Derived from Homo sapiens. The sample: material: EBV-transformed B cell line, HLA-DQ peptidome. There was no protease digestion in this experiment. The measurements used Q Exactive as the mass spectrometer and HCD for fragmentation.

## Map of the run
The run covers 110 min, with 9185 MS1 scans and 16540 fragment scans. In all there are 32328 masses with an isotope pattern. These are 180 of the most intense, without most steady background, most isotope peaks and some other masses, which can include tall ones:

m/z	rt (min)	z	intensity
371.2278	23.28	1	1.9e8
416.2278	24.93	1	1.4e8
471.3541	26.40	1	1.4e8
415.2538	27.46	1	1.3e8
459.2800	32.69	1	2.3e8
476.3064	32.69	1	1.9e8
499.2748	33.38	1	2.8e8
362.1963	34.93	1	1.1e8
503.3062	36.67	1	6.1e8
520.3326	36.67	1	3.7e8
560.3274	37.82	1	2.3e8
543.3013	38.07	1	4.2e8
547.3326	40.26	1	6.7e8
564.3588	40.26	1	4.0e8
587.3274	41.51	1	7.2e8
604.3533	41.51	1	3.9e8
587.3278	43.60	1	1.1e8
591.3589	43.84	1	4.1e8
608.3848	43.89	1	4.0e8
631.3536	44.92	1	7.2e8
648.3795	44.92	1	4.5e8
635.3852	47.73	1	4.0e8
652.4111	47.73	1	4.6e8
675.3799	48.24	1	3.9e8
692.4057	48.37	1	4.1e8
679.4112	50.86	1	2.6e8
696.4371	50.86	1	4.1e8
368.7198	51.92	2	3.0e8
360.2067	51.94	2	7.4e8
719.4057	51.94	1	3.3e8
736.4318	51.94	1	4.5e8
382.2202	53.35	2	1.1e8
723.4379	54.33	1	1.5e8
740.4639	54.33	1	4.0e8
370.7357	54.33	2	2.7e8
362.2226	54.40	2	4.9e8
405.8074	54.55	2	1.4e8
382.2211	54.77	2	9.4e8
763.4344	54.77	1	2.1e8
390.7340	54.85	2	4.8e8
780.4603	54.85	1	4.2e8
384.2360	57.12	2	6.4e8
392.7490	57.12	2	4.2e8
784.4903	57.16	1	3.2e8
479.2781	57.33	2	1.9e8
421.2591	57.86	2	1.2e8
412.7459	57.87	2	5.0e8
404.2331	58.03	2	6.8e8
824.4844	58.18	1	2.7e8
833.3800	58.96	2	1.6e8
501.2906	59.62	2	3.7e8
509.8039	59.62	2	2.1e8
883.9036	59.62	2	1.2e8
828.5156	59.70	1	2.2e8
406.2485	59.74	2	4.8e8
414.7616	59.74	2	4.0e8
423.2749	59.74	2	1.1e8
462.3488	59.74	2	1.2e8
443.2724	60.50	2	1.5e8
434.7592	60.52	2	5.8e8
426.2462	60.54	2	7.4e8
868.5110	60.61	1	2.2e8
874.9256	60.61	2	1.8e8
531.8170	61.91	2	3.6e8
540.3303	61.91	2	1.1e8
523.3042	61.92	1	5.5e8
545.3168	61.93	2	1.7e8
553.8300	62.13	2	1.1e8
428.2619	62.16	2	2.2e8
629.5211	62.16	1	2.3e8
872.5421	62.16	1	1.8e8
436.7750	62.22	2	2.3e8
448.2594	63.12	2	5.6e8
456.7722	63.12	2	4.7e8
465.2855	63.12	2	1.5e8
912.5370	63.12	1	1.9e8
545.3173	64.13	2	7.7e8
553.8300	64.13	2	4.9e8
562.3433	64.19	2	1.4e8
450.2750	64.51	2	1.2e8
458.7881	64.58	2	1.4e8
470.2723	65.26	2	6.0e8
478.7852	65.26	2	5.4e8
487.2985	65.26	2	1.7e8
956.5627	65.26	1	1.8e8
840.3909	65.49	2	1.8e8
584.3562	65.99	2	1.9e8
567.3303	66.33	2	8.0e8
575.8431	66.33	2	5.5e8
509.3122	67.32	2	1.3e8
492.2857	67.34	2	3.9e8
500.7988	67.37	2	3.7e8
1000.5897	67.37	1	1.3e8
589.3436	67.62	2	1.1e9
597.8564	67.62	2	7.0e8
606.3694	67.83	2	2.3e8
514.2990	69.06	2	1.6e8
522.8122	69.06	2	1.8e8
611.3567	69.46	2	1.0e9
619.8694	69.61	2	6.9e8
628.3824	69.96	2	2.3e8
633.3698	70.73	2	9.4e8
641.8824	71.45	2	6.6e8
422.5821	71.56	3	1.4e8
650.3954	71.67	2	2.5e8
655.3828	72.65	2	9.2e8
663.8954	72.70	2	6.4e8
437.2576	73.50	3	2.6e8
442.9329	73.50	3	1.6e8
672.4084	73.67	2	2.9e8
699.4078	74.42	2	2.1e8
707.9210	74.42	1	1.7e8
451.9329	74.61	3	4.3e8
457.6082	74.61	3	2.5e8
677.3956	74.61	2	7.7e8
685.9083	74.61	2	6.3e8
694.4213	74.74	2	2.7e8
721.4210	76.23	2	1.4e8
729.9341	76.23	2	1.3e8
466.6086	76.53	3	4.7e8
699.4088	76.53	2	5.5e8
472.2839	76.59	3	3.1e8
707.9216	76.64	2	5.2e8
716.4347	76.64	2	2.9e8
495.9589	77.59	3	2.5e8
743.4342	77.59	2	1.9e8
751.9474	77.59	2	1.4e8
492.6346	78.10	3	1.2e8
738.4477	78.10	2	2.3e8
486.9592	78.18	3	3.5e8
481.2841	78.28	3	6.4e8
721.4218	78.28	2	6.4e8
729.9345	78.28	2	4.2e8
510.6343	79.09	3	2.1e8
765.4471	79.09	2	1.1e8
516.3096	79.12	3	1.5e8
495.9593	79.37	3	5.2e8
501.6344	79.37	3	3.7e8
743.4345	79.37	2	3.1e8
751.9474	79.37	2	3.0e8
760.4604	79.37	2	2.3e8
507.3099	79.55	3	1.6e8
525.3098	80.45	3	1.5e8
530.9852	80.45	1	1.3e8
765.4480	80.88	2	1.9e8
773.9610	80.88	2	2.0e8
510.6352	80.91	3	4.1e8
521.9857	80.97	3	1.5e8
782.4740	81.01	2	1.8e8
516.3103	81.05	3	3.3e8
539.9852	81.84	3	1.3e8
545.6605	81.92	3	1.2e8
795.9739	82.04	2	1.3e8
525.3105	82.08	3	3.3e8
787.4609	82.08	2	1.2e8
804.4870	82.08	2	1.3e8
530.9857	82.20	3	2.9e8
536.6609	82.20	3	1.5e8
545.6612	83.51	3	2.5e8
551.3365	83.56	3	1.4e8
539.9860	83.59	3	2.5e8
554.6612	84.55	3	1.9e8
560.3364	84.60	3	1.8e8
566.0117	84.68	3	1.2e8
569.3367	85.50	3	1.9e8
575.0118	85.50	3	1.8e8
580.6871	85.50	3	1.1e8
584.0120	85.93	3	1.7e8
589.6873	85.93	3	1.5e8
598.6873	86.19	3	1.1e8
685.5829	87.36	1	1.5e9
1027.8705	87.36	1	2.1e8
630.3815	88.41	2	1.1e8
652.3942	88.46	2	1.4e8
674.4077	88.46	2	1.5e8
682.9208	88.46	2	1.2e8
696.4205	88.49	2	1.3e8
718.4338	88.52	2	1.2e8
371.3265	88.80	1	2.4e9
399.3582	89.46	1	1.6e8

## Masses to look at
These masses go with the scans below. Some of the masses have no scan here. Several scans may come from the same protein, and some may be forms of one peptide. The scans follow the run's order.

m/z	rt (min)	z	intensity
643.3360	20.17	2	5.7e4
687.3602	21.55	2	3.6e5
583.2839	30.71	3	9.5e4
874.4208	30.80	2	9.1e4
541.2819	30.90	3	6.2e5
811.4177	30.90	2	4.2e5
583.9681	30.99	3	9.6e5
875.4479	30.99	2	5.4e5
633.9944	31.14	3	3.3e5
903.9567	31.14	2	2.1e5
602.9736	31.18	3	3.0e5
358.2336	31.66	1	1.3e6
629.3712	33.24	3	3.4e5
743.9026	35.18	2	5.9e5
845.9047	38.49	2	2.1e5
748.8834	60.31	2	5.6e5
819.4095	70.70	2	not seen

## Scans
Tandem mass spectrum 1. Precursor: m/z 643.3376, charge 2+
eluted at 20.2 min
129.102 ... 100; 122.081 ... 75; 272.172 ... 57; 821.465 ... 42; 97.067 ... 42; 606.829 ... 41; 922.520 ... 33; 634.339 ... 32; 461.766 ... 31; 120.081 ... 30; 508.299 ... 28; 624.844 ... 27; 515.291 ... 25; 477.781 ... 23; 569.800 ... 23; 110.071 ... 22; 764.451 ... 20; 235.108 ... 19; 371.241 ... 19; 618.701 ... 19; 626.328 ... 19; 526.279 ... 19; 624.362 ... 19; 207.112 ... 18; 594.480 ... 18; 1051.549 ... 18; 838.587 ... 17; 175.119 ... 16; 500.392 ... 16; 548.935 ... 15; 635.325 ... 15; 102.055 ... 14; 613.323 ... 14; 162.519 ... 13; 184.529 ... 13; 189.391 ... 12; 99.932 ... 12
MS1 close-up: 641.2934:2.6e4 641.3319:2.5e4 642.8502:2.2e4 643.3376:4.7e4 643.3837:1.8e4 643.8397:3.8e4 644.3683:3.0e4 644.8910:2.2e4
Assignments: y1 175.119; y2 272.172; y3 371.241; y4 508.299; y7 764.451; y8 821.465; y9 922.520; y9++ 461.766; y10 1051.549; y10++ 526.279; y11++ 569.800; b2 235.108; a2 207.112; p-H2O++ 634.339; immonium E 102.055; immonium H 110.071; immonium F 120.081
Best match: FSETGAGKHVPR (almost certain, 99%)

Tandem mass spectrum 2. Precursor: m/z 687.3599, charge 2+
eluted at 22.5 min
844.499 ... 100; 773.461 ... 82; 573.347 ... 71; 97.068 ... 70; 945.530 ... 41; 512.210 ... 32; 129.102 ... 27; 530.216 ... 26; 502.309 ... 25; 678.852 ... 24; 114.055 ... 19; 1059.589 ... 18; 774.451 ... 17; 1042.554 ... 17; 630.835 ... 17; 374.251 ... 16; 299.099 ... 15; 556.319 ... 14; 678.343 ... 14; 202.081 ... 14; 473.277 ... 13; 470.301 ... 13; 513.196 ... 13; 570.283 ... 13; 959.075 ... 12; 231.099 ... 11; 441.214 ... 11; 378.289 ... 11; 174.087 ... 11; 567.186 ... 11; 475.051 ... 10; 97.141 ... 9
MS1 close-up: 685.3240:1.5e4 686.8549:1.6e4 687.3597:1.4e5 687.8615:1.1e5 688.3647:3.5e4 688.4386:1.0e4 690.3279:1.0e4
Assignments: y3 374.251; y4 502.309; y5 573.347; y7 773.461; y8 844.499; y9++ 473.277; y10 1059.589; y12++ 630.835; b1 114.055; b5 530.216; y1-H2O 129.102; y5-NH3 556.319; y10-NH3 1042.554; b5-H2O 512.210; b5-NH3 513.196; p-NH3++ 678.852; int SN-CO 174.087; int SN 202.081
Best match: [Acetyl]-ASNNTASIAQARK (almost certain, 99%)

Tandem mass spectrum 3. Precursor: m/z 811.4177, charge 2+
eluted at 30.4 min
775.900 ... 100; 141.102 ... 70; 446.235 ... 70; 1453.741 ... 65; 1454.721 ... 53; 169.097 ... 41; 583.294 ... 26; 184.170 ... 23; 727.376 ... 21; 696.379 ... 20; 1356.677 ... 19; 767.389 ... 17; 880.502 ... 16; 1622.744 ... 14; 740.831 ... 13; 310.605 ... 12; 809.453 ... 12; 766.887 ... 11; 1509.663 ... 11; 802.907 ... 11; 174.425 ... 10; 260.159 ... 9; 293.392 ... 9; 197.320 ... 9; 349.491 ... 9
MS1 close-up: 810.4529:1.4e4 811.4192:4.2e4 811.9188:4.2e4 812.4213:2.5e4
Assignments: y4 446.235; y5 583.294; y6 696.379; y7 809.453; y8 880.502; y13 1356.677; y14 1453.741; y14++ 727.376; y15++ 775.900; b2 169.097; y15-H2O++ 766.887; y15-NH3++ 767.389; a2 141.102; p-NH3++ 802.907
Best match: APPSSNSTAILHPSSR (almost certain, 99%)

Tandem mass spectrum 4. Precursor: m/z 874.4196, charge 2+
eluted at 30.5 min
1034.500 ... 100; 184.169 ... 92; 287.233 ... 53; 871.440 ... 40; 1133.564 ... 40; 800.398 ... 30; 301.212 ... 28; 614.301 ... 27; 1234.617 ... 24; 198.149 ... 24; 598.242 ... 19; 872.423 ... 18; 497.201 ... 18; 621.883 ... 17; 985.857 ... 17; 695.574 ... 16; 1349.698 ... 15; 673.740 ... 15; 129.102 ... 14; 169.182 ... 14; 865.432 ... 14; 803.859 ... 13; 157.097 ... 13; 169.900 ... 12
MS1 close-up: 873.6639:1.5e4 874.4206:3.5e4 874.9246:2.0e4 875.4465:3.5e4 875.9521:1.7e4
Assignments: y5 614.301; y7 800.398; y8 871.440; y9 1034.500; y10 1133.564; y11 1234.617; b5-NH3 497.201; b6-NH3 598.242; a2 157.097
Best match: SPTNNTVYASVTHSNR (highly likely, 90%)

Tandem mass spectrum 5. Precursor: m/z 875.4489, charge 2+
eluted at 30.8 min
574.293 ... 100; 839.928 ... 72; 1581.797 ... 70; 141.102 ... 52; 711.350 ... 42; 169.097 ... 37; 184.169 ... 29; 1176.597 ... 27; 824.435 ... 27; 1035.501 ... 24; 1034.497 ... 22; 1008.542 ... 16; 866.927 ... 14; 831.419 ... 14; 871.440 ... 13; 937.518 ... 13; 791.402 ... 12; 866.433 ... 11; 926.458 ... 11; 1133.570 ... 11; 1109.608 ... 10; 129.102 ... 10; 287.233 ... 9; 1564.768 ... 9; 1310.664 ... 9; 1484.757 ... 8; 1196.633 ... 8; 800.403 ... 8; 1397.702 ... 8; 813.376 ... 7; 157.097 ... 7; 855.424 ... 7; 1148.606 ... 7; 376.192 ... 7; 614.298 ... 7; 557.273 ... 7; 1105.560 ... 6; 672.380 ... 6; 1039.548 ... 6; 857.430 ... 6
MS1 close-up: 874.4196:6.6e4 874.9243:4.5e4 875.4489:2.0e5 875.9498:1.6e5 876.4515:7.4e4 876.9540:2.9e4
Against scan 3, this peptide measures about 128.06 Da heavier. Recurring here: that scan's b2. Moved by the same mass: that scan's y4 to 574.293 (y5 here), y5 to 711.350 (y6 here), y6 to 824.435 (y7 here), y7 to 937.518 (y8 here), y8 to 1008.542 (y9 here).
Assignments: y5 574.293; y6 711.350; y7 824.435; y8 937.518; y9 1008.542; y10 1109.608; y11 1196.633; y12 1310.664; y13 1397.702; y14 1484.757; y15 1581.797; y15++ 791.402; y16++ 839.928; b2 169.097; b9 813.376; b10 926.458; b11 1039.548; b12 1176.597; y5-NH3 557.273; y15-NH3 1564.768; y16-NH3++ 831.419; a2 141.102; a12 1148.606; p-H2O++ 866.433; p-NH3++ 866.927
Best match: APPSSNSTAILHPSSRQ (almost certain, 99%)

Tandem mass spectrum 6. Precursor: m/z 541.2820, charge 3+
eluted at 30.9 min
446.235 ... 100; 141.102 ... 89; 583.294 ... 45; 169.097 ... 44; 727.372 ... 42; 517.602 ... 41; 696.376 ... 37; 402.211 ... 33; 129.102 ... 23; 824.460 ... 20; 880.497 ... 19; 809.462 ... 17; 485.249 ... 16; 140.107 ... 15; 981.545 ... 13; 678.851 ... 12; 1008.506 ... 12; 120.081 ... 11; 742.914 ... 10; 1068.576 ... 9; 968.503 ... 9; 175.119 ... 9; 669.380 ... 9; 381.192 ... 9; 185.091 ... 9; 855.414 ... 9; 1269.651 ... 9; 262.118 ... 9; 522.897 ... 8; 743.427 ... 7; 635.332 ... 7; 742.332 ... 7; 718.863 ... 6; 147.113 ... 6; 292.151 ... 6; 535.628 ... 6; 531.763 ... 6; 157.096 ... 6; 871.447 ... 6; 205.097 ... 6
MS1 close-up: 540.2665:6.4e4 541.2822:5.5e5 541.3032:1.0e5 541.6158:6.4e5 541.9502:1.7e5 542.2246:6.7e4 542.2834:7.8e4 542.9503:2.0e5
Same neutral mass as scan 3, at another charge. Shared peaks include scan 3's b2, y4, y5, y6, y7, y8 and y14++.
Assignments: y1 175.119; y4 446.235; y5 583.294; y5++ 292.151; y6 696.376; y7 809.462; y8 880.497; y9 981.545; y10 1068.576; y12 1269.651; y12++ 635.332; y13++ 678.851; y14++ 727.372; y14+++ 485.249; y15+++ 517.602; b2 169.097; b8 742.332; y14-NH3++ 718.863; a2 141.102; int PS-CO 157.096; int PS 185.091
Best match: APPSSNSTAILHPSSR (almost certain, 99%)

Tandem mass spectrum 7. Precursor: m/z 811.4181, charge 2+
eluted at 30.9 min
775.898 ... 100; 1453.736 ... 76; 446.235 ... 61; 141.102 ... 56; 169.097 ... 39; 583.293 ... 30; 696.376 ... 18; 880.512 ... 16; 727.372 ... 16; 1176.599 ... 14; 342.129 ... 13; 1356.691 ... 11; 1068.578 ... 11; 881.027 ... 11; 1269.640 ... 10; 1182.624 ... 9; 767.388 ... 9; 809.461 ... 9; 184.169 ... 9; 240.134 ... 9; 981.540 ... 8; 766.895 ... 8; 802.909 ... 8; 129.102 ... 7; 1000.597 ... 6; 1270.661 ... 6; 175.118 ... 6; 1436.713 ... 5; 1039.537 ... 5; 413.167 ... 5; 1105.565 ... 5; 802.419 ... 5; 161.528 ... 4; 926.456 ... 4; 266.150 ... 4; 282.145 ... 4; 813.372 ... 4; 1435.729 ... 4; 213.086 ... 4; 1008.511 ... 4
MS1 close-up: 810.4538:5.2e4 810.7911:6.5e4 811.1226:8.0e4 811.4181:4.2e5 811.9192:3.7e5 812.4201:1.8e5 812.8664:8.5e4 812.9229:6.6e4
Same precursor as scan 3. Recurring here: scan 3's y4, y5, y6, y7, y13, y14, y14++ and y15++.
Assignments: y1 175.118; y4 446.235; y5 583.293; y6 696.376; y7 809.461; y9 981.540; y10 1068.578; y11 1182.624; y13 1356.691; y14 1453.736; y14++ 727.372; y15++ 775.898; b2 169.097; b3 266.150; b9 813.372; b10 926.456; b11 1039.537; b12 1176.599; y14-H2O 1435.729; y14-NH3 1436.713; y15-H2O++ 766.895; y15-NH3++ 767.388; a2 141.102; p-H2O++ 802.419; p-NH3++ 802.909; int PPS 282.145
Best match: APPSSNSTAILHPSSR (almost certain, 99%)

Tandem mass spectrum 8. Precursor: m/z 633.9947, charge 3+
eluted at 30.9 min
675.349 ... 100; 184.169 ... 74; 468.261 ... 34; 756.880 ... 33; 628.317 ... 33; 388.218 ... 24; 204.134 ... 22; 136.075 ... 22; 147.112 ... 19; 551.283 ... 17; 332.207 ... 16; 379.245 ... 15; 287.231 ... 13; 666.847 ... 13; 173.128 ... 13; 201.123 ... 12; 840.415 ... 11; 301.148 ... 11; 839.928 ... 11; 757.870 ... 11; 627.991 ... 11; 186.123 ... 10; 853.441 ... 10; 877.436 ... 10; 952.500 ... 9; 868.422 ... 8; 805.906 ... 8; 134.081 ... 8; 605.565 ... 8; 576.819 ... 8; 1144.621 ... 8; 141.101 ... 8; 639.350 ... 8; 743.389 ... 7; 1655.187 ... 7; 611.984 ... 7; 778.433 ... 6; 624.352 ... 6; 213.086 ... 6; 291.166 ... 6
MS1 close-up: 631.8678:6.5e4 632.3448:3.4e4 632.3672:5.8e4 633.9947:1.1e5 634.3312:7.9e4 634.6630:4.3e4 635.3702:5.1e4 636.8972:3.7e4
Assignments: y1 147.112; y2 204.134; y3 291.166; y4 388.218; y5 551.283; b7++ 468.261; b11++ 675.349; b12++ 756.880; b15++ 877.436; y2-H2O 186.123; b14-NH3++ 840.415; b15-H2O++ 868.422; p-H2O+++ 627.991; p-NH3+++ 628.317; immonium Y 136.075
Best match: [Acetyl]-SKRHRLDLGEDYPSGK (highly likely, 90%)

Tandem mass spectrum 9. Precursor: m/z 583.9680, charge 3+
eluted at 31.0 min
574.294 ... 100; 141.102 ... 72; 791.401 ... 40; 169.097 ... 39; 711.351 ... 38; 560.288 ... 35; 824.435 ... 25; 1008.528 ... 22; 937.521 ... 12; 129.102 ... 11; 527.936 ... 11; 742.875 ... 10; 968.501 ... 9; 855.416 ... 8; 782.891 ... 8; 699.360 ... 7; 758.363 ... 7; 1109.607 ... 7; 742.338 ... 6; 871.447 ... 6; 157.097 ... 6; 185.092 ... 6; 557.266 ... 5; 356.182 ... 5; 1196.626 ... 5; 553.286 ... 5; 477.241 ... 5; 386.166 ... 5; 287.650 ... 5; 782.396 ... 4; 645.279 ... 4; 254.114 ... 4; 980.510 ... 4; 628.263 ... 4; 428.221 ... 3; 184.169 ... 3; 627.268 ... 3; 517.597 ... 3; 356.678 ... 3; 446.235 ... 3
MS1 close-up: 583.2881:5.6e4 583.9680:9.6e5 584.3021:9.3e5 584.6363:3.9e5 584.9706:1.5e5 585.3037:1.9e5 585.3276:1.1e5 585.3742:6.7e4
Same neutral mass as scan 5, at another charge and at about the same time. Recurring here: scan 5's b2, y5, y6, y7, y8, y10, y11 and y15++.
Assignments: y4 477.241; y5 574.294; y5++ 287.650; y6 711.351; y6++ 356.182; y7 824.435; y8 937.521; y10 1109.607; y11 1196.626; y13++ 699.360; y14++ 742.875; y15++ 791.401; y15+++ 527.936; y16+++ 560.288; b2 169.097; b8 742.338; y5-NH3 557.266; y15-H2O++ 782.396; y15-NH3++ 782.891; a2 141.102; int PS-CO 157.097; int PS 185.092; int PSSN 386.166
Best match: APPSSNSTAILHPSSRQ (almost certain, 99%)

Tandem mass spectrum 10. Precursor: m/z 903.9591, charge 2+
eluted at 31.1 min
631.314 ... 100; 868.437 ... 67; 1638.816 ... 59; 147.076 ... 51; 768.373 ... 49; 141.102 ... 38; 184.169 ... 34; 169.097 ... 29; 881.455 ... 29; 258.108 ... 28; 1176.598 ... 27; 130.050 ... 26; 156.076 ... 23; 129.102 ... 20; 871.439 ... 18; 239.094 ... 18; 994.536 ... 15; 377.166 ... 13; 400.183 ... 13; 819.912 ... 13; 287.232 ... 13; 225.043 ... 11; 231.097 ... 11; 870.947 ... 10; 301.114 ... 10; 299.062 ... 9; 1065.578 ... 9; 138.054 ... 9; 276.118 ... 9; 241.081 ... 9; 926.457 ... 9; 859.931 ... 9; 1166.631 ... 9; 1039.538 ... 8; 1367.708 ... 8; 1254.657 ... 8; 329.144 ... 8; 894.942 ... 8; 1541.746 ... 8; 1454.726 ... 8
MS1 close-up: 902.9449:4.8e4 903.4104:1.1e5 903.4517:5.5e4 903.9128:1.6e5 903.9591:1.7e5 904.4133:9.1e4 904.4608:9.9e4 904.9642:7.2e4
Compared with scan 5, the neutral mass is about 57.02 Da heavier. The peaks in common include scan 5's b2, b10, b11 and b12. Moved by the same mass: scan 5's y5 to 631.314 (y6 here), y6 to 768.373 (y7 here), y7 to 881.455 (y8 here), y8 to 994.536 (y9 here), y9 to 1065.578 (y10 here).
Assignments: y6 631.314; y7 768.373; y8 881.455; y9 994.536; y10 1065.578; y11 1166.631; y13 1367.708; y14 1454.726; y16 1638.816; y16++ 819.912; y17++ 868.437; b2 169.097; b10 926.457; b11 1039.538; b12 1176.598; y17-NH3++ 859.931; a2 141.102
Best match: APPSSNSTAILHPSSRQG (almost certain, 99%)

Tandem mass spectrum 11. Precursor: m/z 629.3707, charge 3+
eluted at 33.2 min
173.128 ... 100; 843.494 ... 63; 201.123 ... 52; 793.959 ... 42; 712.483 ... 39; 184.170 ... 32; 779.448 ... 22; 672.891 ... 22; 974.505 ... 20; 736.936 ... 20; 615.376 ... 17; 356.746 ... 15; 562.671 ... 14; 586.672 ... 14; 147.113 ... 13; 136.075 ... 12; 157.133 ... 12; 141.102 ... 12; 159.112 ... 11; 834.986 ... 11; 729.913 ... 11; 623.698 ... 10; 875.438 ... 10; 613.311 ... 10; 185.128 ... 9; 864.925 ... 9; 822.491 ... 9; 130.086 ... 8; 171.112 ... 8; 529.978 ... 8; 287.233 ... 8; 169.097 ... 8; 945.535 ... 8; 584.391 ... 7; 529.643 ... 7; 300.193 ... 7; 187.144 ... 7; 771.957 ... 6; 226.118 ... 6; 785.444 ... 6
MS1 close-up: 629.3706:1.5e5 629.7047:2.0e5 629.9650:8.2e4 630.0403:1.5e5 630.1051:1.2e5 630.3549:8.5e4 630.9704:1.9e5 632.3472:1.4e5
Assignments: y1 147.113; y6 712.483; y6++ 356.746; y10++ 615.376; y11++ 672.891; y12++ 736.936; y13++ 793.959; y13+++ 529.643; y14++ 843.494; b2 201.123; b3 300.193; y1-NH3 130.086; y13-NH3++ 785.444; y14-NH3++ 834.986; a2 173.128; p-NH3+++ 623.698; int PA-CO 141.102; int AL-CO 157.133; int PA 169.097; int AL 185.128; y13+++ 13C 529.978
Best match: TVVNKDVFRDPALKRK (highly likely, 90%)

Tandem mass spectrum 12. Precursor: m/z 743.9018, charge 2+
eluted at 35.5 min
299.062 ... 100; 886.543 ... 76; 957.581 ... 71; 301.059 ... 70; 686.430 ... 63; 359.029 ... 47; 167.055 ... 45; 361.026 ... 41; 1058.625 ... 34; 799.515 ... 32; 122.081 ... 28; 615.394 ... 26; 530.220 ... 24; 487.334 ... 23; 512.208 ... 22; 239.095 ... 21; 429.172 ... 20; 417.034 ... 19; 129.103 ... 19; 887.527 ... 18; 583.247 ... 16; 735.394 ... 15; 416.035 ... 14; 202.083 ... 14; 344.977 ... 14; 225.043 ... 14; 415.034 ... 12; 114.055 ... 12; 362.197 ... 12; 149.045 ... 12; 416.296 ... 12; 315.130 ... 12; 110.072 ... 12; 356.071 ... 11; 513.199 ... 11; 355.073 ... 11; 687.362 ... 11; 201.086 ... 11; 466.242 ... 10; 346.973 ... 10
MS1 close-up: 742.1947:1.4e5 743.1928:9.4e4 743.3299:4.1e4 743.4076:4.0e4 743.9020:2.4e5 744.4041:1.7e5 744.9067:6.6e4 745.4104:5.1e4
Against scan 2, the neutral mass is about 113.08 Da heavier. Recurring here: that scan's b1 and b5. Moved by the same mass: that scan's y3 to 487.334 (y4 here), y4 to 615.394 (y5 here), y5 to 686.430 (y6 here), y7 to 886.543 (y8 here), y8 to 957.581 (y9 here).
Assignments: y3 416.296; y4 487.334; y5 615.394; y6 686.430; y7 799.515; y8 886.543; y9 957.581; y10 1058.625; b1 114.055; b2 201.086; b3 315.130; b4 429.172; b5 530.220; b5-H2O 512.208; b5-NH3 513.199; b6-H2O 583.247; p-NH3++ 735.394; int SN 202.083
Best match: [Acetyl]-ASNNTASIAQARKL (almost certain, 99%)

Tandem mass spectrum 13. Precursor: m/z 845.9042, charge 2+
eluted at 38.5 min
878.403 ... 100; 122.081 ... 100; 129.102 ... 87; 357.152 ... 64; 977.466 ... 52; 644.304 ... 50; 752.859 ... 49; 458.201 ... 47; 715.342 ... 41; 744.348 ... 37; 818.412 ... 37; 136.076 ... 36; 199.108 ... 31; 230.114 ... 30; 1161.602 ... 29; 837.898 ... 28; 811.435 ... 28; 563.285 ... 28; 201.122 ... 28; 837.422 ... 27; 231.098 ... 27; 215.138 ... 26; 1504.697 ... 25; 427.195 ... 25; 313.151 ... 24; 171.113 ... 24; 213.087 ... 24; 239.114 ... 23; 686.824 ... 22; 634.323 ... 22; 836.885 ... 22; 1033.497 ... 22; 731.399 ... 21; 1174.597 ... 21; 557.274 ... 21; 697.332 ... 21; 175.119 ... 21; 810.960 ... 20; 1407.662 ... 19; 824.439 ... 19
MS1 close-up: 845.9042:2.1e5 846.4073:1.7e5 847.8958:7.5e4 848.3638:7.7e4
Assignments: y3 357.152; y4 458.201; y5 557.274; y6 644.304; y7 715.342; y8 878.403; y9 977.466; y13 1407.662; y14 1504.697; y14++ 752.859; y7-H2O 697.332; y14-NH3++ 744.348; int PT-CO 171.113; int PT 199.108; int TV 201.122; int TH 239.114; int PTN 313.151; int PTNN 427.195; immonium Y 136.076
Best match: VSPTNNTVYASVTHSN (almost certain, 99%)

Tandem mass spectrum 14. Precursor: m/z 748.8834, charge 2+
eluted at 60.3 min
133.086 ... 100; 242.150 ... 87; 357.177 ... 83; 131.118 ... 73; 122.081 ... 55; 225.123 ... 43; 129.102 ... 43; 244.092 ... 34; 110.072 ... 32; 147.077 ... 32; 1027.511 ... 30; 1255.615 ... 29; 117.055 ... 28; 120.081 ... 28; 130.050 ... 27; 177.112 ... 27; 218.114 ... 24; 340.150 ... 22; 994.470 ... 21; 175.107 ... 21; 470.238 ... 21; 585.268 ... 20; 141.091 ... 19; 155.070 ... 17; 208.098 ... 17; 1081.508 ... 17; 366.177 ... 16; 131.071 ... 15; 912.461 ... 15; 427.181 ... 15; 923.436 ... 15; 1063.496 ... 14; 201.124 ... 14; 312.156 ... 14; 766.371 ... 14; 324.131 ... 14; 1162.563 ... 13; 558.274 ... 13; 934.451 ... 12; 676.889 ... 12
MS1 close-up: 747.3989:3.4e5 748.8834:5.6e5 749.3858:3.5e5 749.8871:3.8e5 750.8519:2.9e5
Assignments: y2 175.107; y5 470.238; y6 585.268; y12 1255.615; b2 242.150; b3 357.177; b2-NH3 225.123; b3-NH3 340.150; int DHA 324.131; int IDH 366.177; immonium H 110.072
Best match: LQDIDTIIDHASVG (highly likely, 90%)

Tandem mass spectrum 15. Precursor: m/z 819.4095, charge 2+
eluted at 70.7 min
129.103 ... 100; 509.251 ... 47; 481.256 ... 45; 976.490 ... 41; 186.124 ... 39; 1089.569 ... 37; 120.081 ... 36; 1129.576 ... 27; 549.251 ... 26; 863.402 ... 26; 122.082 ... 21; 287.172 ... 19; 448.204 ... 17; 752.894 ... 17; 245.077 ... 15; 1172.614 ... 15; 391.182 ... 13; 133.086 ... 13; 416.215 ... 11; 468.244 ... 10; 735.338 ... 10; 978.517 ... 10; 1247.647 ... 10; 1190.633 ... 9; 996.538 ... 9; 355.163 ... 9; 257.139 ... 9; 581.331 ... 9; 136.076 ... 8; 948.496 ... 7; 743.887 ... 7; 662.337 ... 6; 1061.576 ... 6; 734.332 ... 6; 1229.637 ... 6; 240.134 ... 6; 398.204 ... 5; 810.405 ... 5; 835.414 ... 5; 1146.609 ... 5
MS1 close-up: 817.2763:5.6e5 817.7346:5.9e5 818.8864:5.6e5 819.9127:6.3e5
Assignments: y3 391.182; y4 448.204; y5 549.251; y6 662.337; y10 1129.576; b4 509.251; b6 735.338; b7 863.402; b8 976.490; b9 1089.569; b10 1190.633; b11 1247.647; b13++ 752.894; y2-H2O 245.077; b3-NH3 355.163; b10-H2O 1172.614; b11-H2O 1229.637; b13-H2O++ 743.887; a4 481.256; a7 835.414; a8 948.496; a9 1061.576; p-H2O++ 810.405; int GK 186.124; int TGK 287.172; int TGKE 416.215; int PEQL 468.244; int PEQLI 581.331; immonium F 120.081
Best match: [Gln->pyro-Glu]-QLFHPEQLITGKED (highly likely, 90%) / [Gln->pyro-Glu]-QIFHPEQLITGKED (less likely, 10%)
The sequence fits with Ile and with Leu.

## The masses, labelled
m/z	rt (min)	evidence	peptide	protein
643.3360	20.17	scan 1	FSETGAGKHVPR	TUBA1A (or a close relative)
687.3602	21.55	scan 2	[Acetyl]-ASNNTASIAQARK	GNG2
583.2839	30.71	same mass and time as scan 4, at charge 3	SPTNNTVYASVTHSNR	SLAMF6
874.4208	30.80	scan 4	SPTNNTVYASVTHSNR	SLAMF6
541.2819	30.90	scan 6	APPSSNSTAILHPSSR	KCNN3
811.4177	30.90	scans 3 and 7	APPSSNSTAILHPSSR	KCNN3
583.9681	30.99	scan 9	APPSSNSTAILHPSSRQ	KCNN3
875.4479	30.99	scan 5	APPSSNSTAILHPSSRQ	KCNN3
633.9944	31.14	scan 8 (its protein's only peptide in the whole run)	[Acetyl]-SKRHRLDLGEDYPSGK	DHX15 (rests on one peptide)
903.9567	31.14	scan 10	APPSSNSTAILHPSSRQG	KCNN3
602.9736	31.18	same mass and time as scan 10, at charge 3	APPSSNSTAILHPSSRQG	KCNN3
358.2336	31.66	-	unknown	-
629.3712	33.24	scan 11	TVVNKDVFRDPALKRK	RPL27
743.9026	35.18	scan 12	[Acetyl]-ASNNTASIAQARKL	GNG2
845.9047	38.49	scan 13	VSPTNNTVYASVTHSN	SLAMF6
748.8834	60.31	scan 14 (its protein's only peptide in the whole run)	LQDIDTIIDHASVG	RAB3GAP2 (rests on one peptide)
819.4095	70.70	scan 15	[Gln->pyro-Glu]-QLFHPEQLITGKED	TUBA1A (or a close relative)

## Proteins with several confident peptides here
- Scans 1 and 15: 2 peptides of Tubulin alpha-1A chain (TUBA1A, Q71U36). These scans cover residues 53-64 and 85-98 of its 451 residues. Each could also come from a close relative.
- Scans 2 and 12: 2 peptides of Guanine nucleotide-binding protein G(I)/G(S)/G(O) subunit gamma-2 (GNG2, P59768). These scans cover residues 2-15 of its 71 residues.
- Scans 3, 5, 6, 7, 9 and 10: 3 peptides of Small conductance calcium-activated potassium channel protein 3 (KCNN3, Q9UGI6). These scans cover residues 110-127 of its 731 residues.
- Scans 4 and 13: 2 peptides of SLAM family member 6 (SLAMF6, Q96DU3). These scans cover residues 277-293 of its 332 residues.